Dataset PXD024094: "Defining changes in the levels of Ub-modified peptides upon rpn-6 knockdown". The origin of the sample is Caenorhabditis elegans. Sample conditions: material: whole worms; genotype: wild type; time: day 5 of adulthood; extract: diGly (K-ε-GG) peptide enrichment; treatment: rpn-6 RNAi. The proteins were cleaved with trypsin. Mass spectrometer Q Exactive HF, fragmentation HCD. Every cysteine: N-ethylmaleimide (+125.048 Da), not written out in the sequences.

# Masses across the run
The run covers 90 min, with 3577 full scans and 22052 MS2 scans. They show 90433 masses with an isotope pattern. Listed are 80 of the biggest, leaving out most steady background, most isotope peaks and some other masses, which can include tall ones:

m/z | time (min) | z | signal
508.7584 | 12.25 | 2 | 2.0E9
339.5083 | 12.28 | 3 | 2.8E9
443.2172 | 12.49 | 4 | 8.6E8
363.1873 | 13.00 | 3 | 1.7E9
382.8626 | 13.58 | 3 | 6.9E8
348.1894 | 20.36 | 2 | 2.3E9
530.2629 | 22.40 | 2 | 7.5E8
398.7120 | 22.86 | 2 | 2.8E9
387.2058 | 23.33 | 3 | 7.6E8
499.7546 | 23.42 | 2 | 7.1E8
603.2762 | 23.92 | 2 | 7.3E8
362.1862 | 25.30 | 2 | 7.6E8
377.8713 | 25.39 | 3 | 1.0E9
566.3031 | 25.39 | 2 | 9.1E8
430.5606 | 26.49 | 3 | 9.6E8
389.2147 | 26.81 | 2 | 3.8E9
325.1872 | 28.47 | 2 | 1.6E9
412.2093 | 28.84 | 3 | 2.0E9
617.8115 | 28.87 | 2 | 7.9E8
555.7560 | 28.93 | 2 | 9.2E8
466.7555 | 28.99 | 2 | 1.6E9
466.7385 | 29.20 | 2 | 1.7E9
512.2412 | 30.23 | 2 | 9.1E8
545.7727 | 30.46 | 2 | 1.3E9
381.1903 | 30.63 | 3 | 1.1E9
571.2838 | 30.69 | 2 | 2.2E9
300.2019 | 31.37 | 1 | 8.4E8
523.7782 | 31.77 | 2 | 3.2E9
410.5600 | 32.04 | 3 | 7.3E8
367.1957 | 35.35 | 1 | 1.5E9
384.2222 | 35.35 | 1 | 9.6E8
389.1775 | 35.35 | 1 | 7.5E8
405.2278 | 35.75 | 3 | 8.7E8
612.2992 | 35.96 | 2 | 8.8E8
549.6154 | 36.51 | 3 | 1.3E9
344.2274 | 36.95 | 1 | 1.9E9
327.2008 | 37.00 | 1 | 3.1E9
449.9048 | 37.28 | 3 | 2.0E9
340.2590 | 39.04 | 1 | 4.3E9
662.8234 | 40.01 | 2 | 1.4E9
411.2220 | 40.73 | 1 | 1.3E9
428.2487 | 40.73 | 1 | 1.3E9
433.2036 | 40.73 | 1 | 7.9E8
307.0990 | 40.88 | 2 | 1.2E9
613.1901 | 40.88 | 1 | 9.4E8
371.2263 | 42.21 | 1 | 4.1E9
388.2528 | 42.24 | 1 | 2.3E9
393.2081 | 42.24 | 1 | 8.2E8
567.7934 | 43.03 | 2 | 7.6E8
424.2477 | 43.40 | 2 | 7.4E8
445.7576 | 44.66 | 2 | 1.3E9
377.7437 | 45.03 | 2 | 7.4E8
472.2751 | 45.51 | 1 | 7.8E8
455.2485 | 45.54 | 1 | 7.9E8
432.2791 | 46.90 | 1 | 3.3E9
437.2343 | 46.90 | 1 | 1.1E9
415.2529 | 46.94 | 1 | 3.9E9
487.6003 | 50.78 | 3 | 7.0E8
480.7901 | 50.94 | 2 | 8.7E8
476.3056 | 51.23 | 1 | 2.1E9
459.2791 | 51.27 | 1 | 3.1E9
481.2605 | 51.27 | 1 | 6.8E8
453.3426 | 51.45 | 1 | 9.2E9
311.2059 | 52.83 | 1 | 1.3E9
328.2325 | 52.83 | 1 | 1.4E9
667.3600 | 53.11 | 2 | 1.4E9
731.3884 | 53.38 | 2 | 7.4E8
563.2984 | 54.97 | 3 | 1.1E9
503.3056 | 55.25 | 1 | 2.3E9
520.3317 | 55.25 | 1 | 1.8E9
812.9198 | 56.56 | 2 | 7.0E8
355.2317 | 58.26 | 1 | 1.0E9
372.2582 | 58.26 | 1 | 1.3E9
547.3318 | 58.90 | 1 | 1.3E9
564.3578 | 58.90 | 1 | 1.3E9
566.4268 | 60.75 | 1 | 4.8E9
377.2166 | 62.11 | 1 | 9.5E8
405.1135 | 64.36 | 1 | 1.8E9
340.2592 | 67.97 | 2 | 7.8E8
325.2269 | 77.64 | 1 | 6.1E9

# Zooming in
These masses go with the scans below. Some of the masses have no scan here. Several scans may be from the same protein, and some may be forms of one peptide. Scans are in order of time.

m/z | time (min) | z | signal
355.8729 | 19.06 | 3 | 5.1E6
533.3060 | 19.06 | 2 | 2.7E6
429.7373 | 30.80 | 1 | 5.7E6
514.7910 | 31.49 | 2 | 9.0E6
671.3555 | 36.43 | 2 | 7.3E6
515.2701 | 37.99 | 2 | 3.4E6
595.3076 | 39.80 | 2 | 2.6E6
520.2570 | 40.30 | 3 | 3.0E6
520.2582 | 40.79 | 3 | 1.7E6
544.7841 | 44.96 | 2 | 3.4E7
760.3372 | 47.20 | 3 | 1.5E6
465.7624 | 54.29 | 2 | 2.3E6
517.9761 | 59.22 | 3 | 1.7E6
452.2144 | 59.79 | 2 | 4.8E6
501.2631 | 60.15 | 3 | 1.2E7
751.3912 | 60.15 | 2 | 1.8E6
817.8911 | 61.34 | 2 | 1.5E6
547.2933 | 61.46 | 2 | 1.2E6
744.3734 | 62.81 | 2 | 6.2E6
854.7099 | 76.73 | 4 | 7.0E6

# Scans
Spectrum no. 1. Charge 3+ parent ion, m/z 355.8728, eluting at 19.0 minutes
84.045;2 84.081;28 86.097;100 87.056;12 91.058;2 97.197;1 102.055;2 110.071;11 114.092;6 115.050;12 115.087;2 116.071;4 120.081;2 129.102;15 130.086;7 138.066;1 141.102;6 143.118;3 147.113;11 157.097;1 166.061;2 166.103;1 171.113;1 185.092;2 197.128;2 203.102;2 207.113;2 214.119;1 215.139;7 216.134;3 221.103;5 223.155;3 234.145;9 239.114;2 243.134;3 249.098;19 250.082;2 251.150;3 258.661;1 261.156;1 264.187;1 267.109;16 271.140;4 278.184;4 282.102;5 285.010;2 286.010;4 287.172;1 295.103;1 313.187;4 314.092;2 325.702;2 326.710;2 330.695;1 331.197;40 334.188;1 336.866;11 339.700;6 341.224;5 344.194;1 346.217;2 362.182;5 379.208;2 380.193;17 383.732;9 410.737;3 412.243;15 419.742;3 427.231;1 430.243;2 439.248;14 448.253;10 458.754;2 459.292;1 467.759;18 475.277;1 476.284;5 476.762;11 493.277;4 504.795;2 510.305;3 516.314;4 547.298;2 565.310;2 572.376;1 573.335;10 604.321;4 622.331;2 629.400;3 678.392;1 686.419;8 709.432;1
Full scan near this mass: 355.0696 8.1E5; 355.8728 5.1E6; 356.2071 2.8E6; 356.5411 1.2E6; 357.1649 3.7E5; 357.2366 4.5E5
Interpretation: IEHIK(gg)PSK
Posterior probability: 99%
Protein: Large ribosomal subunit protein eL21 (rpl-21, P34334)
Matched peaks:
mz,ion
86.097,immonium L/I
331.197,y3
84.081,immonium K-NH3
249.098,int EH-H2O
467.759,y7-H2O²⁺
380.193,b3
267.109,int EH
412.243,y6²⁺
129.102,y1-H2O
476.762,y7²⁺
110.071,immonium H
147.113,y1
573.335,y4
234.145,y2
686.419,y5
215.139,a2
130.086,y1-NH3
362.182,b3-H2O
313.187,y3-H2O
493.277,b4
243.134,b2
251.150,int HI
223.155,int HI-CO
216.134,y2-H2O
185.092,int PS
102.055,immonium E
84.045,immonium E-H2O
622.331,int EHIK(gg)
239.114,int EH-CO
166.103,y3²⁺
157.097,y3-H2O²⁺
287.172,y4²⁺
427.231,int K(gg)PS

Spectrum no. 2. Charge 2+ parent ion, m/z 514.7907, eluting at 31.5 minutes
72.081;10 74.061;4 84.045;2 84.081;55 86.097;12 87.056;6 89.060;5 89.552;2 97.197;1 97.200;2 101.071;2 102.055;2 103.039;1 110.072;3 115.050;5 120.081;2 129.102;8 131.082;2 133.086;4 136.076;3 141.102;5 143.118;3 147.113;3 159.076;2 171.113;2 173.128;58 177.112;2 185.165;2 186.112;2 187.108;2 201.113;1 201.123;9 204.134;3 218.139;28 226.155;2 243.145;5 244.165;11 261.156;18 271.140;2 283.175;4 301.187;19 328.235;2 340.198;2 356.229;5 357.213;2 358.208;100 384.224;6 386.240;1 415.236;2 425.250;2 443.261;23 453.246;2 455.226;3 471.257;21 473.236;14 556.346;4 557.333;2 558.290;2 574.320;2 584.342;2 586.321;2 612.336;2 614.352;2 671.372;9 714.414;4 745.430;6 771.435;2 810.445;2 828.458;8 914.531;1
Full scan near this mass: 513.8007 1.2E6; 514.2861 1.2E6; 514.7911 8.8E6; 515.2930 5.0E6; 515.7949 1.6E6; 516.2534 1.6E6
Interpretation: NVTKLGPDGK
Posterior probability: 80%
Protein: Transcription factor BTF3 homolog (icd-1, Q18885), if the peptide is right
Matched peaks:
mz,ion
84.081,immonium K-NH3
443.261,b4
473.236,y5
86.097,immonium L/I
72.081,immonium V
129.102,y1-H2O
87.056,a1
714.414,y7
556.346,b5
74.061,immonium T
147.113,y1
204.134,y2
455.226,y5-H2O
586.321,y6
425.250,b4-H2O
187.108,y2-NH3
914.531,y9

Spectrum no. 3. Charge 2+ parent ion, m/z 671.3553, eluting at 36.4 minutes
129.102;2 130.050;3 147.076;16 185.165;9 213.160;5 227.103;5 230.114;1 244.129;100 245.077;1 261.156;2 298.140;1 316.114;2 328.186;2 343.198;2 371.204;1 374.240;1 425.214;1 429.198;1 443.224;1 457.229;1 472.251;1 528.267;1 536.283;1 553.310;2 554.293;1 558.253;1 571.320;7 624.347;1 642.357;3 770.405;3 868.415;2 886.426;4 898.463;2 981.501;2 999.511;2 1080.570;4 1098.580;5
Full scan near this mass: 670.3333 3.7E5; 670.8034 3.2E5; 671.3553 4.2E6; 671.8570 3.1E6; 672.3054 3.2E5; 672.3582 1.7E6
Interpretation: VLDEAK(gg)QTVPQ
Posterior probability: 99%
Protein: RNA helicase (ddx-17, Q9XUW5)
Matched peaks:
mz,ion
244.129,y2
147.076,y1
185.165,a2
571.320,int K(gg)QTV
1098.580,b9
227.103,y2-NH3
213.160,b2
1080.570,b9-H2O
770.405,b6
130.050,y1-NH3
999.511,b8
898.463,b7
981.501,b8-H2O
328.186,b3
316.114,int DEA
343.198,y3
230.114,int QT
371.204,int K(gg)Q
443.224,int EAK(gg)
245.077,int DE
425.214,int EAK(gg)-H2O
528.267,b5
558.253,int DEAK(gg)
472.251,int K(gg)QT
554.293,y5-H2O
457.229,b4
429.198,int LDEA

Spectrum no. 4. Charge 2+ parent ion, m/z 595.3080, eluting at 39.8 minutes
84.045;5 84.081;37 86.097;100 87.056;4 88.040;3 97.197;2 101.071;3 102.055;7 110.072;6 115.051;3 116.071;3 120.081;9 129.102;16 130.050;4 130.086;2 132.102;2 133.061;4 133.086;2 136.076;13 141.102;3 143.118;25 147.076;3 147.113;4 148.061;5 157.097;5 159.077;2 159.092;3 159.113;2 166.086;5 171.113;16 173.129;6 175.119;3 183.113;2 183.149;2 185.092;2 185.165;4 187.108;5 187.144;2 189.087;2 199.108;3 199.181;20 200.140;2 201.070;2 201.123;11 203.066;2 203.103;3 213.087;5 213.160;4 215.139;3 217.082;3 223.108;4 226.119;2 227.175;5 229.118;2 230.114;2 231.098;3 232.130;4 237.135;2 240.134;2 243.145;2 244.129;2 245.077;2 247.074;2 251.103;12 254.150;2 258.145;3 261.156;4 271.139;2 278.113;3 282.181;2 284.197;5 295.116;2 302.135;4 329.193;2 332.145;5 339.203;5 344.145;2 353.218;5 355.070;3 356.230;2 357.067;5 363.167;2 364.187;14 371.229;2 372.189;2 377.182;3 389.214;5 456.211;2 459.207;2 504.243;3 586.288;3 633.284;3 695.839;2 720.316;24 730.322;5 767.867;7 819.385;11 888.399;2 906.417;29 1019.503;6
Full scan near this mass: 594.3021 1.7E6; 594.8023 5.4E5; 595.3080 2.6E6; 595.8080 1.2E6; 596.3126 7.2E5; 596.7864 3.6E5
Interpretation: GIISVSEDNQK
Posterior probability: 98%
Protein: Lupus La protein (ssb-1, O01806)
Matched peaks:
mz,ion
86.097,immonium L/I
84.081,immonium K-NH3
906.417,y8
143.118,a2
720.316,y6
199.181,int II-CO
171.113,b2
129.102,y1-H2O
201.123,int IS
819.385,y7
102.055,immonium E
1019.503,y9
173.129,int IS-CO
84.045,immonium E-H2O
389.214,y3
353.218,b4-H2O
227.175,int II
284.197,b3
187.108,int SV
87.056,immonium N
147.113,y1
633.284,y5
504.243,y4
88.040,immonium D
217.082,int SE
101.071,immonium Q
258.145,y2-NH3
159.113,int SV-CO
183.113,int IS-H2O
130.086,y1-NH3
245.077,int ED
371.229,b4
888.399,y8-H2O
372.189,y3-NH3
189.087,int SE-CO

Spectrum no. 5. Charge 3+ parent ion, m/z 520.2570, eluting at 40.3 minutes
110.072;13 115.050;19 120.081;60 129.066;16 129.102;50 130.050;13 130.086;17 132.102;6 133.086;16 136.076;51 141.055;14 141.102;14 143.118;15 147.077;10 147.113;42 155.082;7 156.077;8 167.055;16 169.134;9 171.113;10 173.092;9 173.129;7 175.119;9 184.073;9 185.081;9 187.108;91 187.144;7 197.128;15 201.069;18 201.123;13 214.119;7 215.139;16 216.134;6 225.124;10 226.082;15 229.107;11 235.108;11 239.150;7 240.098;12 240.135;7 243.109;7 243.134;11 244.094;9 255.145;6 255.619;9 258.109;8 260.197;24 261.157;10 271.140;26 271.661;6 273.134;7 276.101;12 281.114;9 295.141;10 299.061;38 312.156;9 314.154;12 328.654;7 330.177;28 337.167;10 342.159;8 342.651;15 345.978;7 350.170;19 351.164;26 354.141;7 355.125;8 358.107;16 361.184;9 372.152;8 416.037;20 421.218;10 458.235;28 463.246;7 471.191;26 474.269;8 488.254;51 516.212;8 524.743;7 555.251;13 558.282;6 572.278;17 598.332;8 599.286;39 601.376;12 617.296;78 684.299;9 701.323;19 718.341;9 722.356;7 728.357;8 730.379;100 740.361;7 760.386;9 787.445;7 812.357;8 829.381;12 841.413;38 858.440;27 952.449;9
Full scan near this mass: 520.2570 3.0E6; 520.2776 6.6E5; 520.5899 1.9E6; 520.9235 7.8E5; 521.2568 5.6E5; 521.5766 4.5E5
Interpretation: SK(gg)QNEQLECIK
Posterior probability: 99%
Protein: peptidylprolyl isomerase (fkb-6, O45418)
Matched peaks:
mz,ion
730.379,y5
617.296,y4
488.254,y3
129.102,y1-H2O
147.113,y1
599.286,y4-H2O
841.413,y6-NH3
330.177,b2
458.235,b3
858.440,y6
471.191,int LEC
351.164,b5²⁺
260.197,y2
701.323,b5
130.086,y1-NH3
572.278,b4
342.651,b5-NH3²⁺
555.251,b4-NH3
829.381,b6
684.299,b5-NH3
372.152,int QNE
342.159,b5-H2O²⁺
812.357,b6-NH3
354.141,int QNE-H2O

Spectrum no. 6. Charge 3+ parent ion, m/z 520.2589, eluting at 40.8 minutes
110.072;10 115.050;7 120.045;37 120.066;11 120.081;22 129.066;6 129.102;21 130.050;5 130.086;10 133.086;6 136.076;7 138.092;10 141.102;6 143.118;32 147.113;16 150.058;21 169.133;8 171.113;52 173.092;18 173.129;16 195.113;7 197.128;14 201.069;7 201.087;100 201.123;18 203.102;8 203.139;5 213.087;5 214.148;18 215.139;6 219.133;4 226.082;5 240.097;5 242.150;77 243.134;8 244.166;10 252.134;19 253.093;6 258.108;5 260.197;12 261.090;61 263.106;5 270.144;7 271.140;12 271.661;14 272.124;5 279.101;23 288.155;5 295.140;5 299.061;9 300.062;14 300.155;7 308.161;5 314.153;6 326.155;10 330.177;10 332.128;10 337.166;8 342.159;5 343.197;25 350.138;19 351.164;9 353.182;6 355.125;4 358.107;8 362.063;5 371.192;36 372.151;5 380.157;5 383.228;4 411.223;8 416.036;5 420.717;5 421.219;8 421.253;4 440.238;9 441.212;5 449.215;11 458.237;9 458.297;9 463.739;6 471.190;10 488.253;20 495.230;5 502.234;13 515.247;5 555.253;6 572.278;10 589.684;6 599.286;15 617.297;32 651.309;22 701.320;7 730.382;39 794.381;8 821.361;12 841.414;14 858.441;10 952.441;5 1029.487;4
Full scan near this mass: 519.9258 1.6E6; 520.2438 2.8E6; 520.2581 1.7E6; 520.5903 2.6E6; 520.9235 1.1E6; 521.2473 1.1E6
Same precursor as scan 5 and at about the same time. The peaks in common include that scan's b5, b5²⁺, y1, y2, y3, y4, y5 and y6.
Interpretation: SK(gg)QNEQLECIK
Posterior probability: 90%
Protein: peptidylprolyl isomerase (fkb-6, O45418)
Matched peaks:
mz,ion
730.382,y5
617.297,y4
129.102,y1-H2O
488.253,y3
147.113,y1
599.286,y4-H2O
841.414,y6-NH3
260.197,y2
572.278,b4
330.177,b2
858.441,y6
130.086,y1-NH3
458.237,b3
351.164,b5²⁺
701.320,b5
555.253,b4-NH3
342.159,b5-H2O²⁺
441.212,b3-NH3
420.717,y6-H2O²⁺

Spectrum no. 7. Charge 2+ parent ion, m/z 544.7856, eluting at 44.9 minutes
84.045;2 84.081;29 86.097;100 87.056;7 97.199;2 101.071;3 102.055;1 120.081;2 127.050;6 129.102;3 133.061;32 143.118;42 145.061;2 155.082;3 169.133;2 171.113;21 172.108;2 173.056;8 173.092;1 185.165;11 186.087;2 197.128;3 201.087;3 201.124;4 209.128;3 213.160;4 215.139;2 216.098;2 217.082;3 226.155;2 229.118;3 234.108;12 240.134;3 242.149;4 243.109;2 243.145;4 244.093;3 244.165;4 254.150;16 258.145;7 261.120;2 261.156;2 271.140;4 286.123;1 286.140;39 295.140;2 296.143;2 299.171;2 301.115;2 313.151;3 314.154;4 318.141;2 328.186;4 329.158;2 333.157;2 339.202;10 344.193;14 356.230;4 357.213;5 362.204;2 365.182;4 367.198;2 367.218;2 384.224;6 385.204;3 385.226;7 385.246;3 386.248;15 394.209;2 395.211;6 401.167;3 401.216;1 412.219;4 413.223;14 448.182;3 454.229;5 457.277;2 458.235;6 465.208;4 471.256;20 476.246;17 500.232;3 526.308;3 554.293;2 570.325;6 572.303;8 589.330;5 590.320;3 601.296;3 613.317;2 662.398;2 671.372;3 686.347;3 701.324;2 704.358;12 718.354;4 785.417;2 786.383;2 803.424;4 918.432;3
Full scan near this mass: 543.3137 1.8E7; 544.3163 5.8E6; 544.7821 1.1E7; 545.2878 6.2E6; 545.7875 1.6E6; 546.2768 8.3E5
Interpretation: GDLVDIK(gg)TN
Posterior probability: 99%
Protein: Large ribosomal subunit protein eL21 (rpl-21, P34334)
Matched peaks:
mz,ion
86.097,immonium L/I
286.140,b3
133.061,y1
471.256,int DIK(gg)
476.246,y3
344.193,int K(gg)T
234.108,y2
704.358,y5
185.165,int LV-CO
572.303,y4-NH3
173.056,b2
258.145,a3
87.056,immonium N
570.325,int VDIK(gg)
458.235,y3-H2O
589.330,y4
357.213,a4
201.124,int DL-CO
213.160,int LV
803.424,y6
328.186,int DLV
356.230,int IK(gg)
217.082,y2-NH3
686.347,y5-H2O
229.118,int DL
500.232,b5
385.204,b4
216.098,y2-H2O
785.417,y6-H2O
145.061,a2
457.277,int IK(gg)T
367.198,b4-H2O
613.317,b6

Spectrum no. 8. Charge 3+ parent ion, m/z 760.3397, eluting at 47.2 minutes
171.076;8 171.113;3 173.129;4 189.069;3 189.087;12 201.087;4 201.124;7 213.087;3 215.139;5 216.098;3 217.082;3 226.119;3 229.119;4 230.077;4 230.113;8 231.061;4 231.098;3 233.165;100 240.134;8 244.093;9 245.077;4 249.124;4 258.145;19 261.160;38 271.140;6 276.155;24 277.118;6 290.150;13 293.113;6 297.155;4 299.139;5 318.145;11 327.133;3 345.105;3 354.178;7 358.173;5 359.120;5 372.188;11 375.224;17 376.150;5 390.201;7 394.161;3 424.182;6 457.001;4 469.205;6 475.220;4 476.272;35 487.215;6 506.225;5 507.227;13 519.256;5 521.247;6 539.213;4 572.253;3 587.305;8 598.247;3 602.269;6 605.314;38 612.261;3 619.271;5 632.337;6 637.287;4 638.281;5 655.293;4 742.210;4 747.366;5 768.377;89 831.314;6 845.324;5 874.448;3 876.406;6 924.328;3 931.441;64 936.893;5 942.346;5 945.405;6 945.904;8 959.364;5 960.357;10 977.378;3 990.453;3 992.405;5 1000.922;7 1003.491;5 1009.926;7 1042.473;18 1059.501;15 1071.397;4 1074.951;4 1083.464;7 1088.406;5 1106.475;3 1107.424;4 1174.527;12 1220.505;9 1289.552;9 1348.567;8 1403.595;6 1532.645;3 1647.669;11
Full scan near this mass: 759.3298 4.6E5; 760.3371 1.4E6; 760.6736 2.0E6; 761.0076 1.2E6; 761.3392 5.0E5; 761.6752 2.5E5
Interpretation: LFEK(gg)DENDDQYYETVEK
Posterior probability: 99%
Protein: DFDF domain-containing protein (edc-3, Q21740)
Matched peaks:
mz,ion
233.165,a2
768.377,y6
931.441,y7
605.314,y5
261.160,b2
476.272,y4
276.155,y2
258.145,y2-H2O
1042.473,y8-NH3
375.224,y3
1059.501,y8
1174.527,y9
372.188,b3-H2O
1647.669,y13
244.093,int EN
1220.505,b9
1289.552,y10
945.904,y14²⁺ isotope
587.305,y5-H2O
1348.567,b10
1000.922,y15-H2O²⁺
201.124,int TV
390.201,b3
1009.926,y15²⁺
1083.464,y16²⁺
293.113,int YE
945.405,y14²⁺
277.118,int FE
487.215,b7-NH3²⁺
1403.595,y11
632.337,b4
521.247,y8-H2O²⁺
876.406,b6
519.256,int FEK(gg)
299.139,int YY-CO
936.893,y14-NH3²⁺
358.173,int K(gg)D
376.150,int YET-H2O
359.120,int DEN
747.366,b5
229.119,int VE
231.061,int DD
1074.951,y16-NH3²⁺
245.077,int DE
230.077,int ND
249.124,int FE-CO
173.129,int TV-CO
231.098,int ET
1532.645,y12
394.161,int YET
217.082,int DE-CO
213.087,int ET-H2O
327.133,int YY
990.453,b7
345.105,int NDD
216.098,int EN-CO

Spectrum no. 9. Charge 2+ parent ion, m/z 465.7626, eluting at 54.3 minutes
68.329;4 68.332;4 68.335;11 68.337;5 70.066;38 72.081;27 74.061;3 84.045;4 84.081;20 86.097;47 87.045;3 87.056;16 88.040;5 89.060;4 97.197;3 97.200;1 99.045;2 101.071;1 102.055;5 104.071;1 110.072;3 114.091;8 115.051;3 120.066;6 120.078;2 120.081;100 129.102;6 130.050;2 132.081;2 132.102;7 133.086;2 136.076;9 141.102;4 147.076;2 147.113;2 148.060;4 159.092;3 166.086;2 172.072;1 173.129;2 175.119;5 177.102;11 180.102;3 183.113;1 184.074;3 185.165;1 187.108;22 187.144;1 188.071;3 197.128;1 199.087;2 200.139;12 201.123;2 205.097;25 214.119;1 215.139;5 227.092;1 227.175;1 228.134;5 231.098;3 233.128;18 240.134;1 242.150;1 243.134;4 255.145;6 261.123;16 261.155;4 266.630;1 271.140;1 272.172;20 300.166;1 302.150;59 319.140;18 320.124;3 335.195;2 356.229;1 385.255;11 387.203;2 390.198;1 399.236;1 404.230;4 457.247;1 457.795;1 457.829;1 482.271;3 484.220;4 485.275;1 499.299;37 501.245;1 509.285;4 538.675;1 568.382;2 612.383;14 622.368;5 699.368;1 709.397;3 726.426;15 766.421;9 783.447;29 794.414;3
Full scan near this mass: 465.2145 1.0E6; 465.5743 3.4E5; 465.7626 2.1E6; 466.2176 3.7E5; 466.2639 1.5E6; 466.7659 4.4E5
Interpretation: FGNINLPR
Posterior probability: 99%
Protein: Lupus La protein (ssb-1, O01806)
Matched peaks:
mz,ion
120.081,immonium F
86.097,immonium L/I
70.066,immonium P
499.299,y4
783.447,y7
205.097,b2
272.172,y2
319.140,b3
87.056,immonium N
726.426,y6
612.383,y5
200.139,int NI-CO
177.102,a2
385.255,y3
766.421,y7-NH3
255.145,y2-NH3
228.134,int NI
175.119,y1
709.397,y6-NH3
482.271,y4-NH3
172.072,int GN
457.247,p-NH3²⁺

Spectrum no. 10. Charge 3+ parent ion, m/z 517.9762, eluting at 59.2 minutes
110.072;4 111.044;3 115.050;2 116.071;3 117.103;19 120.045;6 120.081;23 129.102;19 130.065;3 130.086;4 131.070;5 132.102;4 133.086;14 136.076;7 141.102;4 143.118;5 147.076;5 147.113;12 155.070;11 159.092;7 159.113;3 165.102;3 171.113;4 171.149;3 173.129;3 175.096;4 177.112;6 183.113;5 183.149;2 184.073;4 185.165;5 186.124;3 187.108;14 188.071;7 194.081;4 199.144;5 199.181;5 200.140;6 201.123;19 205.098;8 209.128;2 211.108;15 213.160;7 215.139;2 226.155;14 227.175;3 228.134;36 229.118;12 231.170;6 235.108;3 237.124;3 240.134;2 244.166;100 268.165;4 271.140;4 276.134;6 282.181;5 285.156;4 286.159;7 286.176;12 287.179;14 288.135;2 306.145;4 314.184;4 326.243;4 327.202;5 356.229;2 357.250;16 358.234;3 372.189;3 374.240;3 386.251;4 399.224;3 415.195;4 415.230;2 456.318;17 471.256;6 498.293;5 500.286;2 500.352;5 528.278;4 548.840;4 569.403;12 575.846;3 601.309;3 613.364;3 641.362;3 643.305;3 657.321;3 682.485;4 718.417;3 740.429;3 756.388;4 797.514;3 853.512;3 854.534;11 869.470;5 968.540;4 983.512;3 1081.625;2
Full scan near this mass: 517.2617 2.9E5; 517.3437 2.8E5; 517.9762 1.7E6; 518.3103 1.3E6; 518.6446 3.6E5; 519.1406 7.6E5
Interpretation: VQVEK(gg)GDLIVIPK
Posterior probability: 99%
Protein: Probable inactive acireductone dioxygenase 1 (T01D1.4, P91416)
Matched peaks:
mz,ion
244.166,y2
228.134,b2
129.102,y1-H2O
456.318,y4
357.250,y3
211.108,b2-NH3
226.155,y2-H2O
569.403,y5
147.113,y1
854.534,y8
471.256,int VEK(gg)
200.140,a2
327.202,b3
682.485,y6
548.840,y9²⁺
415.195,int K(gg)GD
130.086,y1-NH3
528.278,int VEK(gg)G
326.243,int LIV
983.512,b8
797.514,y7
718.417,y12-NH3²⁺
399.224,int GDLI
613.364,y10²⁺

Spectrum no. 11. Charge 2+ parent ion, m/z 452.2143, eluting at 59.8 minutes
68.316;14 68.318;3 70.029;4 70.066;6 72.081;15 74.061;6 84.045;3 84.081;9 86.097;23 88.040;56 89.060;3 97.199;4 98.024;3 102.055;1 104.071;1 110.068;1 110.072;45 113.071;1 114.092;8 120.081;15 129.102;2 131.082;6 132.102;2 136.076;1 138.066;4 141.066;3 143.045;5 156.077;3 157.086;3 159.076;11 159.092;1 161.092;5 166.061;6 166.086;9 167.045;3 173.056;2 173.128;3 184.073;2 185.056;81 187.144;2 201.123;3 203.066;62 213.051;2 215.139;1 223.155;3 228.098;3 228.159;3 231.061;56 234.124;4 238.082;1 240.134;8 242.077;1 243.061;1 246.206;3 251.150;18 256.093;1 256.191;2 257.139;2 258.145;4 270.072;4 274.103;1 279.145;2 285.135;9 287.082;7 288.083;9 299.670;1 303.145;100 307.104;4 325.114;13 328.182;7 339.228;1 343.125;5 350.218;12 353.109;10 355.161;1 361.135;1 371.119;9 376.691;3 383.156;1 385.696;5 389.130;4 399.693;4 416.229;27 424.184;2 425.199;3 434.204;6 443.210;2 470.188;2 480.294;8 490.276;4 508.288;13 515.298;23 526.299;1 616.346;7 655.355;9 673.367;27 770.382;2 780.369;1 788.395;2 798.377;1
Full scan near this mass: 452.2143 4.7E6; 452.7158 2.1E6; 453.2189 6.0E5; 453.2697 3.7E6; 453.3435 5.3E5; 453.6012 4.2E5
Interpretation: DDGTVIHF
Posterior probability: 99%
Protein: Transcription factor BTF3 homolog (icd-1, Q18885)
Matched peaks:
mz,ion
303.145,y2
203.066,a2
231.061,b2
88.040,a1
110.072,immonium H
673.367,y6
416.229,y3
86.097,immonium L/I
515.298,y4
251.150,int IH
120.081,immonium F
72.081,immonium V
350.218,int VIH
159.076,int GT
166.086,y1
371.119,b4-H2O
288.083,b3
285.135,y2-H2O
655.355,y6-H2O
240.134,int GTV-H2O
328.182,y6-H2O²⁺
616.346,y5
131.082,int GT-CO
74.061,immonium T
385.696,y7-H2O²⁺
270.072,b3-H2O
258.145,int GTV
389.130,b4
141.066,int GT-H2O
223.155,int IH-CO
201.123,int TV
173.128,int TV-CO
443.210,p-H2O²⁺
470.188,b5-H2O
788.395,y7
770.382,y7-H2O
213.051,b2-H2O
173.056,int DG
274.103,int DGT
256.093,int DGT-H2O
299.670,y5-H2O²⁺
361.135,a4

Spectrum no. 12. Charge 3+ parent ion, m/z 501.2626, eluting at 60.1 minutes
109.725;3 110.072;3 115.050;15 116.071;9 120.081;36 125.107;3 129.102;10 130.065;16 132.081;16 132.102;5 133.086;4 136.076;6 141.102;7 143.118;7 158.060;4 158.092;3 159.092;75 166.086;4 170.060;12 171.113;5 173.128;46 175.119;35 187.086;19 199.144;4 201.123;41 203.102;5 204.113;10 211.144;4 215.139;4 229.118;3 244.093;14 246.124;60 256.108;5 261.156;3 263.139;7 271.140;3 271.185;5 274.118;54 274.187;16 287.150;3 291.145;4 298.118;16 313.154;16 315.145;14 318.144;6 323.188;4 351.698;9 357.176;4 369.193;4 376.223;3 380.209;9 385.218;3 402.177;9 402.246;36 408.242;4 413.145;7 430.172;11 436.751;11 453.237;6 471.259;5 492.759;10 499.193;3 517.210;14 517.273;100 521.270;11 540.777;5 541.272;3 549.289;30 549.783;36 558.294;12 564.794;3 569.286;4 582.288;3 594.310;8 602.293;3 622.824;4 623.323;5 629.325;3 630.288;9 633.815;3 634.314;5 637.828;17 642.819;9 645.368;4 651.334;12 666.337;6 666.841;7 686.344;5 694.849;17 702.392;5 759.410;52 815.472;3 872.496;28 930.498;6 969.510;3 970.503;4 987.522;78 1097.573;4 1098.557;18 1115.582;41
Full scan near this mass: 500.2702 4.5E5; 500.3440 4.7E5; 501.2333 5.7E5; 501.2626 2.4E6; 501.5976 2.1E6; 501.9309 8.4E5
Interpretation: ISWQDLK(gg)DQVR
Posterior probability: 99%
Protein: Probable splicing factor, arginine/serine-rich 1 (rsp-1, Q23121)
Matched peaks:
mz,ion
517.273,y4
987.522,y7
159.092,immonium W
246.124,int SW-CO
274.118,int SW
759.410,y5
173.128,a2
1115.582,y8
201.123,b2
402.246,y3
549.783,y8-NH3²⁺
175.119,y1
549.289,y8-H2O²⁺
872.496,y6
1098.557,y8-NH3
694.849,y10²⁺
274.187,y2
244.093,int QD
315.145,int WQ
651.334,y9²⁺
558.294,y8²⁺
430.172,int WQD
436.751,y6²⁺
380.209,y5²⁺
630.288,b5
642.819,y9-NH3²⁺
402.177,int SWQ
256.108,int SW-H2O
471.259,int DLK(gg)
1097.573,y8-H2O
369.193,b3-H2O
357.176,int QDL
970.503,y7-NH3
229.118,int DL
969.510,y7-H2O
385.218,y3-NH3
287.150,int WQ-CO
158.092,y1-NH3
602.293,a5

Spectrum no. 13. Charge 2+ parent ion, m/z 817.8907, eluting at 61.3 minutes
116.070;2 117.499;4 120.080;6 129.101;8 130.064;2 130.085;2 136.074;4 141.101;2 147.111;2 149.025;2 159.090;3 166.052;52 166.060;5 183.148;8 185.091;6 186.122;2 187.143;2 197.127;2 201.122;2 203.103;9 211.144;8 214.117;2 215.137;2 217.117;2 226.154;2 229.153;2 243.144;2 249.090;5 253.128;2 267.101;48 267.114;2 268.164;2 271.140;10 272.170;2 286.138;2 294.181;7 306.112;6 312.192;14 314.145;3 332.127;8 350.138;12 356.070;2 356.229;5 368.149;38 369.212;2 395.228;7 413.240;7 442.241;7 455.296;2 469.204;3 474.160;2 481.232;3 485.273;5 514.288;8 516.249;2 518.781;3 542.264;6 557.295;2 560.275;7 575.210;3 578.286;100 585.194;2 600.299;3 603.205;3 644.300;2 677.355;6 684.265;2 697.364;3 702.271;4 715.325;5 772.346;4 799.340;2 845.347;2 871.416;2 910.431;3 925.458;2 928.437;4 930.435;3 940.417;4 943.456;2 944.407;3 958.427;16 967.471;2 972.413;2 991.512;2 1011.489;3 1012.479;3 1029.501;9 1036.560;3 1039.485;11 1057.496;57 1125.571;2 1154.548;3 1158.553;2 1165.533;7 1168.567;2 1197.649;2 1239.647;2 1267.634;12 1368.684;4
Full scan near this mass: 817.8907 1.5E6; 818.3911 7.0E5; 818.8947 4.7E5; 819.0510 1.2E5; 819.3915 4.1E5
Interpretation: LK(gg)EDDGWVPITTM(ox)
Posterior probability: 99%
Protein: Lupus La protein (ssb-1, O01806)
Matched peaks:
mz,ion
578.286,y5
1057.496,b8
166.052,y1
267.101,y2
368.149,y3
958.427,b7
312.192,int PIT
1267.634,b10
350.138,y3-H2O
1039.485,b8-H2O
203.103,y2-CH4SO
1029.501,a8
211.144,int PI
183.148,int PI-CO
514.288,y5-CH4SO
294.181,int PIT-H2O
560.275,y5-H2O
413.240,int PITT
677.355,y6
715.325,b5
249.090,y2-H2O
356.229,b2
485.273,b3
1368.684,b11
940.417,b7-H2O
772.346,b6
1154.548,b9
159.090,immonium W
481.232,y4
600.299,b4
930.435,a7
215.137,int IT
197.127,int VP
474.160,int DDGW
187.143,int IT-CO

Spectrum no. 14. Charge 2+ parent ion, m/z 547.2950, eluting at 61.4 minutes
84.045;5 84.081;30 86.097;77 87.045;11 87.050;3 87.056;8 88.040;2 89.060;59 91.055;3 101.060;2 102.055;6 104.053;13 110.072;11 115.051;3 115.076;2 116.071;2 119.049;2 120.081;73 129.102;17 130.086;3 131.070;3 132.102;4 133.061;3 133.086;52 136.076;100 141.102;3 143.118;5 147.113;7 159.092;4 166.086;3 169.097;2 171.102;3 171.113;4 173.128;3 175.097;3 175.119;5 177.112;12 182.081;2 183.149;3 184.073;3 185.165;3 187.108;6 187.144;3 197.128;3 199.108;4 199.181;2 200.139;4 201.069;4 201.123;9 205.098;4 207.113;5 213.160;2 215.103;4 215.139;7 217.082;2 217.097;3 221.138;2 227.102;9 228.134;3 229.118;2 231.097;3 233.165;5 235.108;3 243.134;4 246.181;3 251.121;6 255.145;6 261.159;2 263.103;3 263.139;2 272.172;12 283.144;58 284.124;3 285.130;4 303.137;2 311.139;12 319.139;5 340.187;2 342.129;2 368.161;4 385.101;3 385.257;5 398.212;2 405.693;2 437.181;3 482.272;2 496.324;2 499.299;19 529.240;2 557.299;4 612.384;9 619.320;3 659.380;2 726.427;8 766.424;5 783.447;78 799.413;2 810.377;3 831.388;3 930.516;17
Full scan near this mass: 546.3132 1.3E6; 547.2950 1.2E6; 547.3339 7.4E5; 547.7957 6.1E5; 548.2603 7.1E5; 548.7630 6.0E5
Against scan 9, this peptide measures about 163.06 Da heavier. The peaks in common include scan 9's y1, y2, y3, y4, y5, y6 and y7. Moved by the same mass: that scan's b2 to 368.161 (b3 here).
Interpretation: YFGNINLPR
Posterior probability: 99%
Protein: Lupus La protein (ssb-1, O01806)
Matched peaks:
mz,ion
136.076,immonium Y
783.447,y7
86.097,immonium L/I
120.081,immonium F
283.144,a2
499.299,y4
930.516,y8
311.139,b2
272.172,y2
612.384,y5
726.427,y6
87.056,immonium N
255.145,y2-NH3
175.119,y1
385.257,y3
319.139,int FGN
766.424,y7-NH3
200.139,int NI-CO
205.098,int FG
368.161,b3
228.134,int NI
482.272,y4-NH3

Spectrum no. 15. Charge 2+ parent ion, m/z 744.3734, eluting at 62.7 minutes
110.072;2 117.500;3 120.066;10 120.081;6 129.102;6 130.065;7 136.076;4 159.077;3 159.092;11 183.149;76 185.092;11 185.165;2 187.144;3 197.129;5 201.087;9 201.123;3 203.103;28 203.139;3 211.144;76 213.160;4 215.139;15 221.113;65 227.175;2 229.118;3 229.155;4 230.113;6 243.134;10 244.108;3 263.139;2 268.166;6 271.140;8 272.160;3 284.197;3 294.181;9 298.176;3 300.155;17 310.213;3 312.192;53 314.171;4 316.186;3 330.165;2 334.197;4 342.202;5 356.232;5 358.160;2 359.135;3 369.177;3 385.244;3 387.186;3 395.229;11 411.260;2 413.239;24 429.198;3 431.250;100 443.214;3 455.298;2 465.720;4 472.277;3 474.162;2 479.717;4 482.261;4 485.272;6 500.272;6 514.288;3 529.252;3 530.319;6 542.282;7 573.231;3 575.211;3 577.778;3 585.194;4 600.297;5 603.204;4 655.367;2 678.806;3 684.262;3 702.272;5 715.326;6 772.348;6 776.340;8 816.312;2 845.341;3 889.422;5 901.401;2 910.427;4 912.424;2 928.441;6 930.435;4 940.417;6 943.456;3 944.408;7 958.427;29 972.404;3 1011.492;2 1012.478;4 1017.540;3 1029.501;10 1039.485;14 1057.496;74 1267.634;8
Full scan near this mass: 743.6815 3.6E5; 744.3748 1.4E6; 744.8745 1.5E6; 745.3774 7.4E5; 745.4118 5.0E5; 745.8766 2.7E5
Relative to scan 13, this peptide measures about 147.03 Da lighter. Shared peaks include scan 13's b2, b3, b4, b5, b6, b7, b8 and b10. Moved by the same mass: scan 13's y2 to 120.066 (y1 here), y3 to 221.113 (y2 here), y4 to 334.197 (y3 here), y5 to 431.250 (y4 here), y6 to 530.319 (y5 here).
Interpretation: LK(gg)EDDGWVPITT
Posterior probability: 99%
Protein: Lupus La protein (ssb-1, O01806)
Matched peaks:
mz,ion
431.250,y4
211.144,int PI
183.149,int PI-CO
1057.496,b8
221.113,y2
312.192,int PIT
958.427,b7
203.103,y2-H2O
413.239,y4-H2O
215.139,int IT
1039.485,b8-H2O
159.092,immonium W
1029.501,a8
120.066,y1
294.181,int PIT-H2O
1267.634,b10
485.272,b3
530.319,y5
940.417,b7-H2O
715.326,b5
772.348,b6
356.232,b2
197.129,int VP
600.297,b4
930.435,a7
479.717,b7²⁺
334.197,y3
577.778,b9²⁺
187.144,int IT-CO
529.252,b8²⁺
359.135,int DGW
316.186,y3-H2O
310.213,int VPI
244.108,int GW
474.162,int DDGW
411.260,int VPIT

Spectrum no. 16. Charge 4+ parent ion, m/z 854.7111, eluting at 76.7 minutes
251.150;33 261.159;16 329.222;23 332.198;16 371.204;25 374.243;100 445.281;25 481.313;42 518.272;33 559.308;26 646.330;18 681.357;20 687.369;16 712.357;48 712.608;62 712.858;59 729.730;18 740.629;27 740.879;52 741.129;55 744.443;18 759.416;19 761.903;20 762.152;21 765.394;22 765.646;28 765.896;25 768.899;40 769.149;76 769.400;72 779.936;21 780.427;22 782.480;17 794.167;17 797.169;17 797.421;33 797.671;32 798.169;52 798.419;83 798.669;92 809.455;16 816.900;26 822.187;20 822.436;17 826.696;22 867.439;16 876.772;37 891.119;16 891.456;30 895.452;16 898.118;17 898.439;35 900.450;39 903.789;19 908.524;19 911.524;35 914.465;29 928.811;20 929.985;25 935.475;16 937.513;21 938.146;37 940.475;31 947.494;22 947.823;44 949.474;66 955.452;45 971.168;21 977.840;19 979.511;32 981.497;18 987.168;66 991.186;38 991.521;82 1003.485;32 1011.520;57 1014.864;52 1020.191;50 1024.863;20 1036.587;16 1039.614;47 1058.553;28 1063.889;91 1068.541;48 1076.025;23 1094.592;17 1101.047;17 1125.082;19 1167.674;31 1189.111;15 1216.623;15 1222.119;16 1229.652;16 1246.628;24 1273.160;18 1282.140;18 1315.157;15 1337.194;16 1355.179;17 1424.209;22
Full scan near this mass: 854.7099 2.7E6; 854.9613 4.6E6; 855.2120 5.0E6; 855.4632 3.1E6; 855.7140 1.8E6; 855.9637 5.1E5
Interpretation: no peptide assigned

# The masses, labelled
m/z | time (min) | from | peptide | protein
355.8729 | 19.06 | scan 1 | IEHIK(gg)PSK | rpl-21
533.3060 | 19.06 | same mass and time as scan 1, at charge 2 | IEHIK(gg)PSK | rpl-21
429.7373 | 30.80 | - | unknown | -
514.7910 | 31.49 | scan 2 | NVTKLGPDGK (uncertain) | icd-1, if the peptide is right
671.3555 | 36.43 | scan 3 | VLDEAK(gg)QTVPQ | ddx-17
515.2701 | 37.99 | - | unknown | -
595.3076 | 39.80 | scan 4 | GIISVSEDNQK | ssb-1
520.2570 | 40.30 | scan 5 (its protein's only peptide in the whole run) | SK(gg)QNEQLECIK | fkb-6 (rests on one peptide)
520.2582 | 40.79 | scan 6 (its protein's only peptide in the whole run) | SK(gg)QNEQLECIK | fkb-6 (rests on one peptide)
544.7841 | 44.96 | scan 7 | GDLVDIK(gg)TN | rpl-21
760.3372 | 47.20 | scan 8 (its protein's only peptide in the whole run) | LFEK(gg)DENDDQYYETVEK | edc-3 (rests on one peptide)
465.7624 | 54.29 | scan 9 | FGNINLPR | ssb-1
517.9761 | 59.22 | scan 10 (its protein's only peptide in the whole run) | VQVEK(gg)GDLIVIPK | T01D1.4 (rests on one peptide)
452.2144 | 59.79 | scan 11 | DDGTVIHF | icd-1
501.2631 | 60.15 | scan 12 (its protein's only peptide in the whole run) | ISWQDLK(gg)DQVR | rsp-1 (rests on one peptide)
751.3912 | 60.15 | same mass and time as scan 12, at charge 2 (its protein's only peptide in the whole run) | ISWQDLK(gg)DQVR | rsp-1 (rests on one peptide)
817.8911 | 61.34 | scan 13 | LK(gg)EDDGWVPITTM(ox) | ssb-1
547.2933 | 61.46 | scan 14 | YFGNINLPR | ssb-1
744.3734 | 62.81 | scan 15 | LK(gg)EDDGWVPITT | ssb-1
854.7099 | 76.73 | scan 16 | unknown | -

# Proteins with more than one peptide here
- Scans 1 and 7: 2 peptides of Large ribosomal subunit protein eL21 (rpl-21, P34334). These scans cover residues 37-45 and 93-100 of its 161 residues.
- Scans 4, 9, 13, 14 and 15: 5 peptides of Lupus La protein (ssb-1, O01806). These scans cover residues 23-31, 39-51 and 77-87 of its 396 residues.